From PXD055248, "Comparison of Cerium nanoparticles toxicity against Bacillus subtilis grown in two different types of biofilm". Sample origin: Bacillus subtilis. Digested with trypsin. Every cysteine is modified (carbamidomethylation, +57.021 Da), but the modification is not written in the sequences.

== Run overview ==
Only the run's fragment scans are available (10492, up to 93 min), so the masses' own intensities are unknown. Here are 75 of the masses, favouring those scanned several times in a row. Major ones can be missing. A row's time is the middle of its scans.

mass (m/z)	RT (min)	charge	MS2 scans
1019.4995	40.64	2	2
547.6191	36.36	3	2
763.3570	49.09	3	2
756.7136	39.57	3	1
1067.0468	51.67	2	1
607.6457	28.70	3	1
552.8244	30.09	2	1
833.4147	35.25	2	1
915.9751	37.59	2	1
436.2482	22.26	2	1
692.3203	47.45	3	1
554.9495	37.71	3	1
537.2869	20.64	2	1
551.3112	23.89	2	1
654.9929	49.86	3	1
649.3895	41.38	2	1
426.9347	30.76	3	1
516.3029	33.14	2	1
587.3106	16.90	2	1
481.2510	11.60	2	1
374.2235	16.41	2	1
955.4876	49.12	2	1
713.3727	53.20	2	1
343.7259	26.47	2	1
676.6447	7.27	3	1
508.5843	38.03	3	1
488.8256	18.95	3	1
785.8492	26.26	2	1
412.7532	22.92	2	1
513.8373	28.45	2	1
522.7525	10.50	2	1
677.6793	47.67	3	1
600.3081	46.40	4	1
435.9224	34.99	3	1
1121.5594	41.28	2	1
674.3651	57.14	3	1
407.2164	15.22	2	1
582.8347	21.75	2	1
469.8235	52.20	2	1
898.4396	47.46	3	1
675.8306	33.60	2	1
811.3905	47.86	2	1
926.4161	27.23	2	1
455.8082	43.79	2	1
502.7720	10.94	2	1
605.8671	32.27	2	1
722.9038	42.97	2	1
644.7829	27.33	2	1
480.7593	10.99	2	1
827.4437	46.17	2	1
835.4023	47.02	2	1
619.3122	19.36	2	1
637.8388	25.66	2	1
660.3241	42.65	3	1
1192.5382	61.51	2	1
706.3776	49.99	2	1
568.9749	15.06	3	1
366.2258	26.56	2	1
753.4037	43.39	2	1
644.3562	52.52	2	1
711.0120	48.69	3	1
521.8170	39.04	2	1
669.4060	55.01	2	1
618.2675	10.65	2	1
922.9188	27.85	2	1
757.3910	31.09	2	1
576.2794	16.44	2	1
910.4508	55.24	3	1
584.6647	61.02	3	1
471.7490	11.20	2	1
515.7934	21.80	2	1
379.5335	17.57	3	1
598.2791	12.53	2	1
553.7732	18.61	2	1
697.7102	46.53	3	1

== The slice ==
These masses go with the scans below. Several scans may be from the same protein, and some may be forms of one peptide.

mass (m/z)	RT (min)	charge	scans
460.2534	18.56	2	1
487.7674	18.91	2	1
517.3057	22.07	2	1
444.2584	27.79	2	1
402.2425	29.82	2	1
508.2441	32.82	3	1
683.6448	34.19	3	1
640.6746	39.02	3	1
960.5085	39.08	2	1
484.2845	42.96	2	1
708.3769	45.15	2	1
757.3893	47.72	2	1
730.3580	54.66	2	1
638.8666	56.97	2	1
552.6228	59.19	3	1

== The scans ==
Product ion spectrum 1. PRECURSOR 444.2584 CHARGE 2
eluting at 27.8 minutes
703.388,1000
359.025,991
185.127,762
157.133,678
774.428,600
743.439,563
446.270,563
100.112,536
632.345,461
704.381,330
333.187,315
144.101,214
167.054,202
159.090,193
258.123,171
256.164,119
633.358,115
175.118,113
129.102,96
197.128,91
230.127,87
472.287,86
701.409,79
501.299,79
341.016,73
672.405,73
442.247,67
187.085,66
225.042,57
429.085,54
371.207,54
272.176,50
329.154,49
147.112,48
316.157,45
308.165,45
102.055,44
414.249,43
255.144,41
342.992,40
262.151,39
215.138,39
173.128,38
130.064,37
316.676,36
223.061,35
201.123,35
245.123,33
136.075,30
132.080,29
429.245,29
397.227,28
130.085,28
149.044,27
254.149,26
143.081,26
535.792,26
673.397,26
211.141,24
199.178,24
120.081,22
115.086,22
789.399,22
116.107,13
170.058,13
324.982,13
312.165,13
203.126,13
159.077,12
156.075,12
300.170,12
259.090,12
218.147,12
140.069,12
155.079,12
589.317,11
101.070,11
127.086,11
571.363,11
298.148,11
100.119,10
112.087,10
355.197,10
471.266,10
Peak labels: [(112.087, "immonium R-NH3"), (115.086, "int(AA-CO)"), (143.081, "int(AA)"), (157.133, "a2"), (159.077, "int(AS)"), (159.090, "immonium W"), (175.118, "y1"), (185.127, "b2"), (230.127, "int(AW-CO)"), (245.123, "y2-NH3"), (256.164, "b3"), (258.123, "int(AW)"), (262.151, "y2"), (272.176, "int(WI-CO)"), (300.170, "int(WI)"), (308.165, "y5-NH3²⁺"), (316.157, "y3-NH3"), (316.676, "y5²⁺"), (333.187, "y3"), (371.207, "int(AWI)"), (414.249, "a4"), (429.245, "y4-NH3"), (442.247, "b4"), (446.270, "y4"), (632.345, "y5"), (703.388, "y6"), (774.428, "y7")]
Sequences that fit:
1. IAAWIASR [secure]
From: Protease HtpX homolog (htpX, O31657)

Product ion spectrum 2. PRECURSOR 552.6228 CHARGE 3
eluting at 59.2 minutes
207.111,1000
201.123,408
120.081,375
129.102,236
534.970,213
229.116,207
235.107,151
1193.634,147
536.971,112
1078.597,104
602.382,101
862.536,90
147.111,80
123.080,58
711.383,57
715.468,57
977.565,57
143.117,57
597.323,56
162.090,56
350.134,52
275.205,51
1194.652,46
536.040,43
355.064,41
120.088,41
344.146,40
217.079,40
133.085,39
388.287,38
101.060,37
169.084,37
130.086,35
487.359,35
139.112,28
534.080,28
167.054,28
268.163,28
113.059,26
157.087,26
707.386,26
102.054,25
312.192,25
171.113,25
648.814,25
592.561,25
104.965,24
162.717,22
Peak labels: [(120.081, "immonium F"), (129.102, "y1-H2O"), (130.086, "y1-NH3"), (147.111, "y1"), (201.123, "int(DL-CO)"), (207.111, "a2"), (217.079, "int(DT)"), (229.116, "int(DL)"), (235.107, "b2"), (275.205, "y2"), (344.146, "int(DLD)"), (350.134, "b3"), (388.287, "y3"), (487.359, "y4"), (597.323, "y10²⁺"), (602.382, "y5"), (711.383, "y12²⁺"), (715.468, "y6"), (862.536, "y7"), (977.565, "y8"), (1078.597, "y9"), (1193.634, "y10")]
Sequences that fit:
1. SFDLDTDFIDVLKK [secure]
From: Uncharacterized glycosyltransferase YfnE (yfnE, O06483)

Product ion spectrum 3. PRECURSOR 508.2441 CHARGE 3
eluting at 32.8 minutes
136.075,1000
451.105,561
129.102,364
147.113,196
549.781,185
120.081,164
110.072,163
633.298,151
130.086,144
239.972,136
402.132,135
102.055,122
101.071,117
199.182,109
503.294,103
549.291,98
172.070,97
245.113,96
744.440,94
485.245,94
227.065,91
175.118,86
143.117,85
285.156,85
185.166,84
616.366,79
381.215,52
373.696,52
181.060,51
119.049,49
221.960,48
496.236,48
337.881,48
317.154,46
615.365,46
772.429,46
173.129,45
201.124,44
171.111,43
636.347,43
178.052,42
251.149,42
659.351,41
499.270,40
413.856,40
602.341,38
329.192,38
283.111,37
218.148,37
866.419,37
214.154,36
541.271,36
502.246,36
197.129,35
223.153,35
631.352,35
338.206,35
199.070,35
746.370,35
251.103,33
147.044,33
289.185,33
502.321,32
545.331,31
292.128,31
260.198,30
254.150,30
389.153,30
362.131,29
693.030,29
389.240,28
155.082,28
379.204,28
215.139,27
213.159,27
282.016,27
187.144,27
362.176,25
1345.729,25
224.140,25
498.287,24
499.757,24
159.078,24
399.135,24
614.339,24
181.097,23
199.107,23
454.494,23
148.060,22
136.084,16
Peak labels: [(101.071, "immonium Q"), (102.055, "a1"), (110.072, "immonium H"), (129.102, "y1-H2O"), (130.086, "y1-NH3"), (136.075, "immonium Y"), (147.113, "y1"), (201.124, "y2-NH3"), (218.148, "y2"), (227.065, "b2-H2O"), (317.154, "y5²⁺"), (373.696, "y6²⁺"), (381.215, "y3"), (496.236, "y4"), (502.246, "prec-H2O³⁺"), (549.291, "y9-H2O²⁺"), (549.781, "y9-NH3²⁺"), (633.298, "y5"), (746.370, "y6")]
Sequences that fit:
1. EDYQQIIHDYAK [secure]
From: Uncharacterized protein YjzH (yjzH, C0H3Z2)

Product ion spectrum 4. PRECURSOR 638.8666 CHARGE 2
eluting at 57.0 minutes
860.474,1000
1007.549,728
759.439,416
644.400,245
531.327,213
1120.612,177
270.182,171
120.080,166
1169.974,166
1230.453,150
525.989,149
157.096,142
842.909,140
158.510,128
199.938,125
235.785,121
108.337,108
Peak labels: [(120.080, "immonium F"), (157.096, "b2"), (270.182, "b3"), (531.327, "y5"), (644.400, "y6"), (759.439, "y7"), (860.474, "y8"), (1007.549, "y9")]
Sequences that fit:
1. GVIFTDILTAAR [secure]
From: Iron-sulfur cluster assembly protein SufD (sufD, O32165)

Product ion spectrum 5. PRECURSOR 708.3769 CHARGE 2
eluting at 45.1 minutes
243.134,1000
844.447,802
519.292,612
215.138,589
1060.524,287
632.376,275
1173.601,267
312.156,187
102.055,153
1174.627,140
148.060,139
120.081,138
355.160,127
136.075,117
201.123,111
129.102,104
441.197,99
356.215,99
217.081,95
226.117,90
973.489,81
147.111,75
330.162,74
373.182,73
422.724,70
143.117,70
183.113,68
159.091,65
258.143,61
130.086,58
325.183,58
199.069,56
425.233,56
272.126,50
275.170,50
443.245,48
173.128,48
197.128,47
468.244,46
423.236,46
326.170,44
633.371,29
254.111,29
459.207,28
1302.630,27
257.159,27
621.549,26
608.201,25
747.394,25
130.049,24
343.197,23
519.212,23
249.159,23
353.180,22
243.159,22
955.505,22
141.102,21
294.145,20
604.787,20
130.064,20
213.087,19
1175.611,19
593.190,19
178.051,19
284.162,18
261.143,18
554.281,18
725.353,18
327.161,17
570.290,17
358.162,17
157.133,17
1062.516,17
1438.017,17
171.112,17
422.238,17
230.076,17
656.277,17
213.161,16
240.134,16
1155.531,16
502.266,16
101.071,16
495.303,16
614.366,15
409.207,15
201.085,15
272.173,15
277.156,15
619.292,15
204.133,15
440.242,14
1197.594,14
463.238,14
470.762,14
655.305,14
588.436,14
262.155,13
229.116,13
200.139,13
Peak labels: [(101.071, "immonium Q"), (102.055, "immonium E"), (120.081, "immonium F"), (129.102, "y1-H2O"), (130.086, "y1-NH3"), (147.111, "y1"), (173.128, "int(LS-CO)"), (183.113, "int(LS-H2O)"), (199.069, "int(SE-H2O)"), (201.123, "int(LS)"), (213.087, "int(PD)"), (215.138, "a2"), (217.081, "int(SE)"), (229.116, "int(DL)"), (243.134, "b2"), (257.159, "y2-H2O"), (258.143, "y2-NH3"), (275.170, "y2"), (326.170, "int(PDL)"), (330.162, "int(ELS)"), (356.215, "b3"), (373.182, "int(PFQ)"), (422.238, "y3"), (422.724, "y7²⁺"), (425.233, "b4-H2O"), (443.245, "b4"), (459.207, "int(ELSE)"), (502.266, "y4-NH3"), (519.292, "y4"), (554.281, "b5-H2O"), (570.290, "int(PDLPF)"), (632.376, "y5"), (747.394, "y6"), (844.447, "y7"), (973.489, "y8"), (1060.524, "y9"), (1173.601, "y10"), (1302.630, "y11")]
Sequences that fit:
1. IELSEPDLPFQK [secure]
From: Sporulation killing factor maturation protein SkfB (skfB, O31423)

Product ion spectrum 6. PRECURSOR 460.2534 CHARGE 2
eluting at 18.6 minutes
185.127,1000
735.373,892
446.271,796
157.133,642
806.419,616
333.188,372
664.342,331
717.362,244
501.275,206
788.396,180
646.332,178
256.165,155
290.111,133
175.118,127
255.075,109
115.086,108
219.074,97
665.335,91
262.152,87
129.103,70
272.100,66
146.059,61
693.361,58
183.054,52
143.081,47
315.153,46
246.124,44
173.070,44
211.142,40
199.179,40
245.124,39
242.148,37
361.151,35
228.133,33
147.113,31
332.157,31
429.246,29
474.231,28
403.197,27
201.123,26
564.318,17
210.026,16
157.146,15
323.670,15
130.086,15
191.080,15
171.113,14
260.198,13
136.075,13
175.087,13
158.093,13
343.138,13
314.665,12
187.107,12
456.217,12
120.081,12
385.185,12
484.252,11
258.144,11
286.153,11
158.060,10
Against scan 1, the neutral mass is about 31.99 Da heavier. The peaks in common include scan 1's b2, b3, y1, y2, y3 and y4. Shifted by that mass: scan 1's b4 to 474.231, y5 to 664.342, y6 to 735.373, y7 to 806.419.
Peak labels: [(115.086, "int(AA-CO)"), (143.081, "int(AA)"), (157.133, "a2"), (158.093, "y1-NH3"), (175.118, "y1"), (185.127, "b2"), (245.124, "y2-NH3"), (256.165, "b3"), (262.152, "y2"), (290.111, "int(AW(diox))"), (323.670, "y5-H2O²⁺"), (332.157, "int(W(diox)I)"), (333.188, "y3"), (361.151, "int(AAW(diox))"), (403.197, "int(AW(diox)I)"), (429.246, "y4-NH3"), (446.271, "y4"), (456.217, "b4-H2O"), (474.231, "b4"), (646.332, "y5-H2O"), (664.342, "y5"), (717.362, "y6-H2O"), (735.373, "y6"), (788.396, "y7-H2O"), (806.419, "y7")]
Sequences that fit:
1. IAAW(diox)IASR [probable]
From: Protease HtpX homolog (htpX, O31657)

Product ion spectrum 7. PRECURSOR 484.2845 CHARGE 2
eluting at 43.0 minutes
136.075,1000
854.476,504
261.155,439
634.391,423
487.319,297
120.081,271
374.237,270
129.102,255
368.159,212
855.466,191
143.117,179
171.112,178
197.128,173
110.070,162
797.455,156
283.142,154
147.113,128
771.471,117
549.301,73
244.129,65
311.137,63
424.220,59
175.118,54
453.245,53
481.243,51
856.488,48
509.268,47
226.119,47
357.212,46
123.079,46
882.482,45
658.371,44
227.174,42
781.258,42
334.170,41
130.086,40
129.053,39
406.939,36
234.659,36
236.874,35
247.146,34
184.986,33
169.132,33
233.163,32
Peak labels: [(120.081, "immonium F"), (129.102, "y1-H2O"), (130.086, "y1-NH3"), (136.075, "immonium Y"), (143.117, "a2"), (147.113, "y1"), (171.112, "b2"), (227.174, "int(LL)"), (244.129, "y2-NH3"), (261.155, "y2"), (283.142, "int(YF-CO)"), (311.137, "int(YF)"), (357.212, "y3-NH3"), (368.159, "int(GYF)"), (374.237, "y3"), (424.220, "int(YFL)"), (453.245, "a4"), (481.243, "b4"), (487.319, "y4"), (634.391, "y5"), (797.455, "y6"), (854.476, "y7")]
Sequences that fit:
1. LGYFLLNK [secure]
From: Uncharacterized protein (P5633_14830, A0AAX3RKG6)

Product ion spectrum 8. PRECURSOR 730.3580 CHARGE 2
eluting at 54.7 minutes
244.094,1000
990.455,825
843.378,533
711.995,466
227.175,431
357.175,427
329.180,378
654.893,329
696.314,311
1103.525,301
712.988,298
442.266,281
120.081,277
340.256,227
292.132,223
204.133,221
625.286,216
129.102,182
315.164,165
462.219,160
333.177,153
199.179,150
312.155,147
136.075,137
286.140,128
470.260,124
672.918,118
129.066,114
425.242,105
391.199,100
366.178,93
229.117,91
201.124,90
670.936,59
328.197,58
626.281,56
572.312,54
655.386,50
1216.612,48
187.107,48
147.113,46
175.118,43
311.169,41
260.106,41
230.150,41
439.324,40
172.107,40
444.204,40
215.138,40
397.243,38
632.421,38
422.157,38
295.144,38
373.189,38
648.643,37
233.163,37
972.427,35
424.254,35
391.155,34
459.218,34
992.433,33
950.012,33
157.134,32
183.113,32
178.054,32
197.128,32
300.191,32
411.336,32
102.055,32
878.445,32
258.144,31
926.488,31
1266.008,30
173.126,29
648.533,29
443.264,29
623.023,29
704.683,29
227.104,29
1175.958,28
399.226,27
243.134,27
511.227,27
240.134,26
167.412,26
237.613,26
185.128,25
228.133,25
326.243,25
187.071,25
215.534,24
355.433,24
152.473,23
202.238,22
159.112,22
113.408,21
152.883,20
Peak labels: [(102.055, "immonium E"), (120.081, "immonium F"), (129.066, "b2"), (129.102, "y1-H2O"), (136.075, "immonium Y"), (147.113, "y1"), (187.071, "int(EG)"), (187.107, "y2-NH3"), (199.179, "int(LL-CO)"), (201.124, "int(DL-CO)"), (204.133, "y2"), (227.175, "int(LL)"), (229.117, "int(DL)"), (244.094, "b3"), (286.140, "int(GDL)"), (295.144, "int(FF)"), (315.164, "y3-H2O"), (329.180, "a4"), (333.177, "y3"), (357.175, "b4"), (366.178, "int(FFA)"), (399.226, "int(GDLL)"), (422.157, "int(YEE)"), (442.266, "a5"), (444.204, "y4-H2O"), (462.219, "y4"), (470.260, "b5"), (625.286, "y5"), (696.314, "y6"), (843.378, "y7"), (990.455, "y8"), (1103.525, "y9"), (1216.612, "y10")]
Sequences that fit:
1. AGDLLFFAYEEGK [secure]
From: Gamma-D-glutamyl-L-lysine dipeptidyl-peptidase (ykfC, O35010)

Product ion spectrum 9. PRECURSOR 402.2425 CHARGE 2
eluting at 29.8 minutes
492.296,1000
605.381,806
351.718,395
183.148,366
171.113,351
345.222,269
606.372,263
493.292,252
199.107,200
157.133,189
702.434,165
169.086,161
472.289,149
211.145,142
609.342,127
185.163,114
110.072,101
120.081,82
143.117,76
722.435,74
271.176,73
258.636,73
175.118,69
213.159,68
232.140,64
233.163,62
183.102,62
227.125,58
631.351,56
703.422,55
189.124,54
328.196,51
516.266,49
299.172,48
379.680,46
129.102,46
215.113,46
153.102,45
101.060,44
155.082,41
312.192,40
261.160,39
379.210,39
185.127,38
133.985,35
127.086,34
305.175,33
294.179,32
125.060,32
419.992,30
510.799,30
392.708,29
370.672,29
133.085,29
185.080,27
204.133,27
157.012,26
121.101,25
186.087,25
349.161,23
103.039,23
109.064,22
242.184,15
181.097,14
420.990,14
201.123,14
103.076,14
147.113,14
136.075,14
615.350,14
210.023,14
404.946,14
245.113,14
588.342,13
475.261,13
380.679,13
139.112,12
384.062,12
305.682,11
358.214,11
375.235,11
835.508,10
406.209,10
Peak labels: no ion series assigned
Sequences that fit: no confident match

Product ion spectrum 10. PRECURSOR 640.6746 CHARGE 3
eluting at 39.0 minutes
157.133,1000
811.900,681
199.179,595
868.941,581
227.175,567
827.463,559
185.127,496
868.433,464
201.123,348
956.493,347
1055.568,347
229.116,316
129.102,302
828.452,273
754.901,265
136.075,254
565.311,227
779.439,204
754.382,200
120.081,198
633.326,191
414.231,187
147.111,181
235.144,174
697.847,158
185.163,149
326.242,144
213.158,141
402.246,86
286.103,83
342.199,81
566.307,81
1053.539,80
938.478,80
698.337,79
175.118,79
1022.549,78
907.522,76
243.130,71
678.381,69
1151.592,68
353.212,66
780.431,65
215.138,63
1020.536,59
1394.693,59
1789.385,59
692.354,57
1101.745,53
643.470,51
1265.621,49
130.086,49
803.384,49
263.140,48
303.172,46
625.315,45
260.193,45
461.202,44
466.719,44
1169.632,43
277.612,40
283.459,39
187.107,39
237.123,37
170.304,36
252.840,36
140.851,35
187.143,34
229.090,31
Peak labels: [(136.075, "immonium Y"), (157.133, "a2"), (175.118, "y1"), (185.127, "b2"), (303.172, "y2"), (342.199, "int(LID)"), (402.246, "y3"), (565.311, "y4"), (633.326, "y10²⁺"), (678.381, "y5"), (697.847, "y11²⁺"), (754.382, "y12²⁺"), (779.439, "y6"), (803.384, "y13-NH3²⁺"), (811.900, "y13²⁺"), (868.433, "y14²⁺"), (868.941, "y14²⁺ M+1"), (907.522, "y7"), (1022.549, "y8"), (1151.592, "y9"), (1265.621, "y10"), (1394.693, "y11")]
Sequences that fit:
1. ALIDIENEDKTLYVQR [secure]
From: Iron-sulfur cluster assembly protein SufD (sufD, O32165)

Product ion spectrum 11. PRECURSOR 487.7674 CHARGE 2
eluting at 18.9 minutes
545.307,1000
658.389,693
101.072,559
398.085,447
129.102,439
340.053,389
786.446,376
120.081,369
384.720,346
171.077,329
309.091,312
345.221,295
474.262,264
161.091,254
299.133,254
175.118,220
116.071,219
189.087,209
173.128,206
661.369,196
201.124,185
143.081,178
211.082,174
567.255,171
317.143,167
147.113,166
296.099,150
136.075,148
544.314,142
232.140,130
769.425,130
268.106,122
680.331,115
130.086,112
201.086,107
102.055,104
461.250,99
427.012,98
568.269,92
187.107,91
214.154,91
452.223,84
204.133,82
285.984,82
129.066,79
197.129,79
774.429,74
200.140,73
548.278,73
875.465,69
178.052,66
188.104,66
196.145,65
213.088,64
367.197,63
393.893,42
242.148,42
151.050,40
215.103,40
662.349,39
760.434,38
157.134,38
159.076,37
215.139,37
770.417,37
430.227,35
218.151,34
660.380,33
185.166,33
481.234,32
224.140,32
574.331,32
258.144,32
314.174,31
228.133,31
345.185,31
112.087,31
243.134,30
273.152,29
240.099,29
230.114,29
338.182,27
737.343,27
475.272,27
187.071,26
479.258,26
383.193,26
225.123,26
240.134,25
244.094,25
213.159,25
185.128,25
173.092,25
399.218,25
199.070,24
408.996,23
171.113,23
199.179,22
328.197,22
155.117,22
Peak labels: [(101.072, "immonium Q"), (112.087, "immonium R-NH3"), (175.118, "y1"), (187.107, "a2"), (215.103, "b2"), (314.174, "b3"), (383.193, "b4-H2O"), (461.250, "y4"), (479.258, "prec-NH3²⁺"), (574.331, "y5"), (661.369, "y6"), (760.434, "y7"), (875.465, "y8")]
Sequences that fit:
1. VDVSLGQTR [probable]
From: DNA polymerase III subunit alpha (dnaE, O34623)

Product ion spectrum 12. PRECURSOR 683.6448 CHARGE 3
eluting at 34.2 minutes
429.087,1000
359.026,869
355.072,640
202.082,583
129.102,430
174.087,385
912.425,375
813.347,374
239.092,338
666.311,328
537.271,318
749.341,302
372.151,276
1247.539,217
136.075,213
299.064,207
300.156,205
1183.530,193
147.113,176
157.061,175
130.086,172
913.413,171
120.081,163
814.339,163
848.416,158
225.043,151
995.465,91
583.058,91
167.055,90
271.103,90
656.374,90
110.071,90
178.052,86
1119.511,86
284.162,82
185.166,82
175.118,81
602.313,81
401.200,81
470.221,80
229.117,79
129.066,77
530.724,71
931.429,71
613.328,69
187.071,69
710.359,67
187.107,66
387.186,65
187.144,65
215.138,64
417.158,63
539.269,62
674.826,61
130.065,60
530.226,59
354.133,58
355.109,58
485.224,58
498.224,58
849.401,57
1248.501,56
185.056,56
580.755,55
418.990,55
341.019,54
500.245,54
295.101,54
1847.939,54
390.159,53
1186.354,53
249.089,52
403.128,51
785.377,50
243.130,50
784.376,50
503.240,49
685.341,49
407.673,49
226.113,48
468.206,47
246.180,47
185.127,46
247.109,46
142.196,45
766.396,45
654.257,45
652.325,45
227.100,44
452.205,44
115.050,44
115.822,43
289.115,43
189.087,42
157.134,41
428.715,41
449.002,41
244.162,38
Peak labels: [(129.102, "y1-H2O"), (130.086, "y1-NH3"), (147.113, "y1"), (174.087, "a2"), (185.056, "b2-NH3"), (202.082, "b2"), (246.180, "y2"), (271.103, "b3-H2O"), (289.115, "b3"), (300.156, "int(IDA)"), (372.151, "b4-H2O"), (387.186, "int(DALS)"), (390.159, "b4"), (401.200, "int(TIDA)"), (503.240, "b5"), (530.226, "y9²⁺"), (530.724, "y9²⁺ M+1"), (580.755, "y10²⁺"), (784.376, "b8-H2O"), (785.377, "b8-NH3"), (813.347, "y7"), (912.425, "y8"), (1119.511, "b11-H2O"), (1183.530, "y11-CH4SO"), (1247.539, "y11")]
Sequences that fit:
1. NSSTIDALSTM(ox)VM(diox)EGSMVK [uncertain]
2. NSSTIDALSTM(ox)VMEGSM(diox)VK [outside chance]
3. NSSTIDALSTMVM(diox)EGSM(ox)VK [outside chance]
The site of the modification is ambiguous.
From: Glyceraldehyde-3-phosphate dehydrogenase 1 (gapA, P09124)

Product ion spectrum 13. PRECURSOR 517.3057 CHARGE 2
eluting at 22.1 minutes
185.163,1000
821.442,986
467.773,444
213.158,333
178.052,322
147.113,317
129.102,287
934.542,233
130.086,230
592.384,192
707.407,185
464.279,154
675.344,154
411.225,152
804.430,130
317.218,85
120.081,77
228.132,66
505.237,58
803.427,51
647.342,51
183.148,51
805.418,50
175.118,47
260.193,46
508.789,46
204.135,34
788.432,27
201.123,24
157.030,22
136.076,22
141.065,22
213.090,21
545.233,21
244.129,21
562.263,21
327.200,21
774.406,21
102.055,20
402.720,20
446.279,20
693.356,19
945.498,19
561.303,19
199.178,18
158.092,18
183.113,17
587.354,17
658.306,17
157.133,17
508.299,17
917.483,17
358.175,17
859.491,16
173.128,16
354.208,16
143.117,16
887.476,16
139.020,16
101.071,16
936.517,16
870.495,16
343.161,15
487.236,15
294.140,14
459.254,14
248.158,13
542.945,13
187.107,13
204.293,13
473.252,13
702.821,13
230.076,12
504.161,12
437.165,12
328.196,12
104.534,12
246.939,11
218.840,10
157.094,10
Peak labels: [(120.081, "immonium F"), (129.102, "y1-H2O"), (130.086, "y1-NH3"), (147.113, "y1"), (185.163, "a2"), (213.158, "b2"), (228.132, "int(LN)"), (230.076, "int(ND)"), (244.129, "int(DK)"), (260.193, "y2"), (317.218, "y3"), (327.200, "b3"), (343.161, "int(LND)"), (354.208, "y6²⁺"), (402.720, "y7-NH3²⁺"), (411.225, "y7²⁺"), (459.254, "y8-NH3²⁺"), (464.279, "y4"), (467.773, "y8²⁺"), (505.237, "int(NDKF)"), (508.299, "prec-H2O²⁺"), (508.789, "prec-NH3²⁺"), (592.384, "y5"), (707.407, "y6"), (774.406, "b7"), (803.427, "y7-H2O"), (804.430, "y7-NH3"), (821.442, "y7"), (887.476, "b8"), (934.542, "y8")]
Sequences that fit:
1. VLNDKFGIK [secure]
From: Glyceraldehyde-3-phosphate dehydrogenase 1 (gapA, P09124)

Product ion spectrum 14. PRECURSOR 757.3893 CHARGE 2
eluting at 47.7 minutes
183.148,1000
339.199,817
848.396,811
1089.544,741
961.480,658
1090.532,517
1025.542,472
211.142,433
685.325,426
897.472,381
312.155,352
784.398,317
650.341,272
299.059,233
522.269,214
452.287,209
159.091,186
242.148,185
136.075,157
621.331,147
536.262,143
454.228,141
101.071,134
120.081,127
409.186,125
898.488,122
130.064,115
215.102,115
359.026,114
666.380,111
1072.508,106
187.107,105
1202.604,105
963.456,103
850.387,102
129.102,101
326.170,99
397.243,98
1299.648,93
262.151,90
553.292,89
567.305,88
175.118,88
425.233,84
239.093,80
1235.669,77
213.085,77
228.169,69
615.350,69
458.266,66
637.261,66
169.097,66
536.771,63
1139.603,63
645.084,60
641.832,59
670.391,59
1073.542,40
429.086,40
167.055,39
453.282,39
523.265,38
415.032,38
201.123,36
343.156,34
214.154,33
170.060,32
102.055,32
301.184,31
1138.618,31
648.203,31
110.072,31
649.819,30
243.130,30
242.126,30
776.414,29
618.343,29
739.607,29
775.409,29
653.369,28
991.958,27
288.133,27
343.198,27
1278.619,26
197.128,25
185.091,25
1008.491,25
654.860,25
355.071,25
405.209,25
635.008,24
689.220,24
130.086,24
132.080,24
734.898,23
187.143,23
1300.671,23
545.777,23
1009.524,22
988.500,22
Peak labels: [(101.071, "immonium Q"), (136.075, "immonium Y"), (175.118, "y1"), (187.107, "a2"), (215.102, "b2"), (262.151, "y2"), (312.155, "b3"), (326.170, "int(DPI)"), (397.243, "a4"), (409.186, "y3"), (425.233, "b4"), (452.287, "int(PIQL)"), (454.228, "int(DPIQ)"), (522.269, "y4"), (553.292, "b5"), (615.350, "int(PIQLY)"), (618.343, "y10-CH4SO²⁺"), (621.331, "y5-CH4SO"), (641.832, "y10-NH3²⁺"), (650.341, "y10²⁺"), (666.380, "b6"), (685.325, "y5"), (784.398, "y6-CH4SO"), (848.396, "y6"), (961.480, "y7"), (1025.542, "y8-CH4SO"), (1072.508, "y8-NH3"), (1089.544, "y8"), (1138.618, "y9-CH4SO"), (1235.669, "y10-CH4SO")]
Sequences that fit:
1. VDPIQLYYLM(ox)SR [secure]
From: Iron-sulfur cluster assembly protein SufD (sufD, O32165)

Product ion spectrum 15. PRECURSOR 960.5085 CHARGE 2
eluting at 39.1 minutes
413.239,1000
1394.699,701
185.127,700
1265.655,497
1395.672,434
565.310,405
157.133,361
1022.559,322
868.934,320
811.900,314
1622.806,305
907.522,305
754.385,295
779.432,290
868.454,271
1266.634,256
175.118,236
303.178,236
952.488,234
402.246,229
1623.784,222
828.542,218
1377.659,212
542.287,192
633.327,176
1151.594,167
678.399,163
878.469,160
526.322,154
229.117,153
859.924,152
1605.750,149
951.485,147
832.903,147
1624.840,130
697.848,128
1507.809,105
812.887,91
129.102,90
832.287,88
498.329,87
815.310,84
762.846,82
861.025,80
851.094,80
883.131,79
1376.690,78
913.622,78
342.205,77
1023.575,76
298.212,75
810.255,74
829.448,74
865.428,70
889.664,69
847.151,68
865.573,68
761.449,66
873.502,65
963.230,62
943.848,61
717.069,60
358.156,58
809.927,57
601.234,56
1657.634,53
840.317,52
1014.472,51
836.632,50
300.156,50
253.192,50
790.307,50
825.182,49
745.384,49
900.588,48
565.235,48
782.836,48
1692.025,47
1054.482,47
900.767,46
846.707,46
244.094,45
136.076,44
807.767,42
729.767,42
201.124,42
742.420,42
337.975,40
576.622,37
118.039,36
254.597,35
Same neutral mass as scan 10, in a different charge state and at about the same time. The peaks in common include scan 10's y7, y8, y9, y10²⁺, y11, y11²⁺, y12²⁺ and y13²⁺.
Peak labels: [(136.076, "immonium Y"), (157.133, "a2"), (175.118, "y1"), (185.127, "b2"), (201.124, "int(ID-CO)"), (229.117, "int(ID)"), (244.094, "int(EN)"), (298.212, "b3"), (303.178, "y2"), (402.246, "y3"), (413.239, "b4"), (498.329, "a5"), (526.322, "b5"), (565.310, "y4"), (633.327, "y10²⁺"), (678.399, "y5"), (697.848, "y11²⁺"), (745.384, "y12-H2O²⁺"), (754.385, "y12²⁺"), (779.432, "y6"), (811.900, "y13²⁺"), (859.924, "y14-NH3²⁺"), (868.454, "y14²⁺"), (907.522, "y7"), (951.485, "prec-H2O²⁺"), (1022.559, "y8"), (1151.594, "y9"), (1265.655, "y10"), (1376.690, "y11-H2O"), (1377.659, "y11-NH3"), (1394.699, "y11"), (1605.750, "y13-NH3"), (1622.806, "y13")]
Sequences that fit:
1. ALIDIENEDKTLYVQR [secure]
From: Iron-sulfur cluster assembly protein SufD (sufD, O32165)

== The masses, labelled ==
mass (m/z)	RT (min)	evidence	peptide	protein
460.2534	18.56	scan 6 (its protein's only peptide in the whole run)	IAAW(diox)IASR	htpX (rests on one peptide)
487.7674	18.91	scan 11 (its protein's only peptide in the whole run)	VDVSLGQTR	dnaE (rests on one peptide)
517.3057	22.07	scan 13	VLNDKFGIK	gapA
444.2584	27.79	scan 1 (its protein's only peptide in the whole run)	IAAWIASR	htpX (rests on one peptide)
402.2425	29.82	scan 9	unassigned	-
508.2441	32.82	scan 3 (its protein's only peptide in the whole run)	EDYQQIIHDYAK	yjzH (rests on one peptide)
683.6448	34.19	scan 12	NSSTIDALSTM(ox)VM(diox)EGSMVK (site uncertain)	gapA
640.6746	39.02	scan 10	ALIDIENEDKTLYVQR	sufD
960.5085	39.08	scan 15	ALIDIENEDKTLYVQR	sufD
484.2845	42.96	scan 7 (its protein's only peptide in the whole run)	LGYFLLNK	Uncharacterized protein (A0AAX3RKG6) (rests on one peptide)
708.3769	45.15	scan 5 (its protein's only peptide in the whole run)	IELSEPDLPFQK	skfB (rests on one peptide)
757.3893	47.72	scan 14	VDPIQLYYLM(ox)SR	sufD
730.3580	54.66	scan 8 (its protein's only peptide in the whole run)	AGDLLFFAYEEGK	ykfC (rests on one peptide)
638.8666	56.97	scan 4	GVIFTDILTAAR	sufD
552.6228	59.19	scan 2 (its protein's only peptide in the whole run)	SFDLDTDFIDVLKK	yfnE (rests on one peptide)

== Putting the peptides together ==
- Scans 4, 10, 14 and 15: 3 peptides of Iron-sulfur cluster assembly protein SufD (sufD, O32165). These scans cover residues 81-96, 113-124 and 385-396 of its 437 residues.
- Scans 12 and 13: 2 peptides of Glyceraldehyde-3-phosphate dehydrogenase 1 (gapA, P09124). These scans cover residues 163-171 and 290-308 of its 335 residues.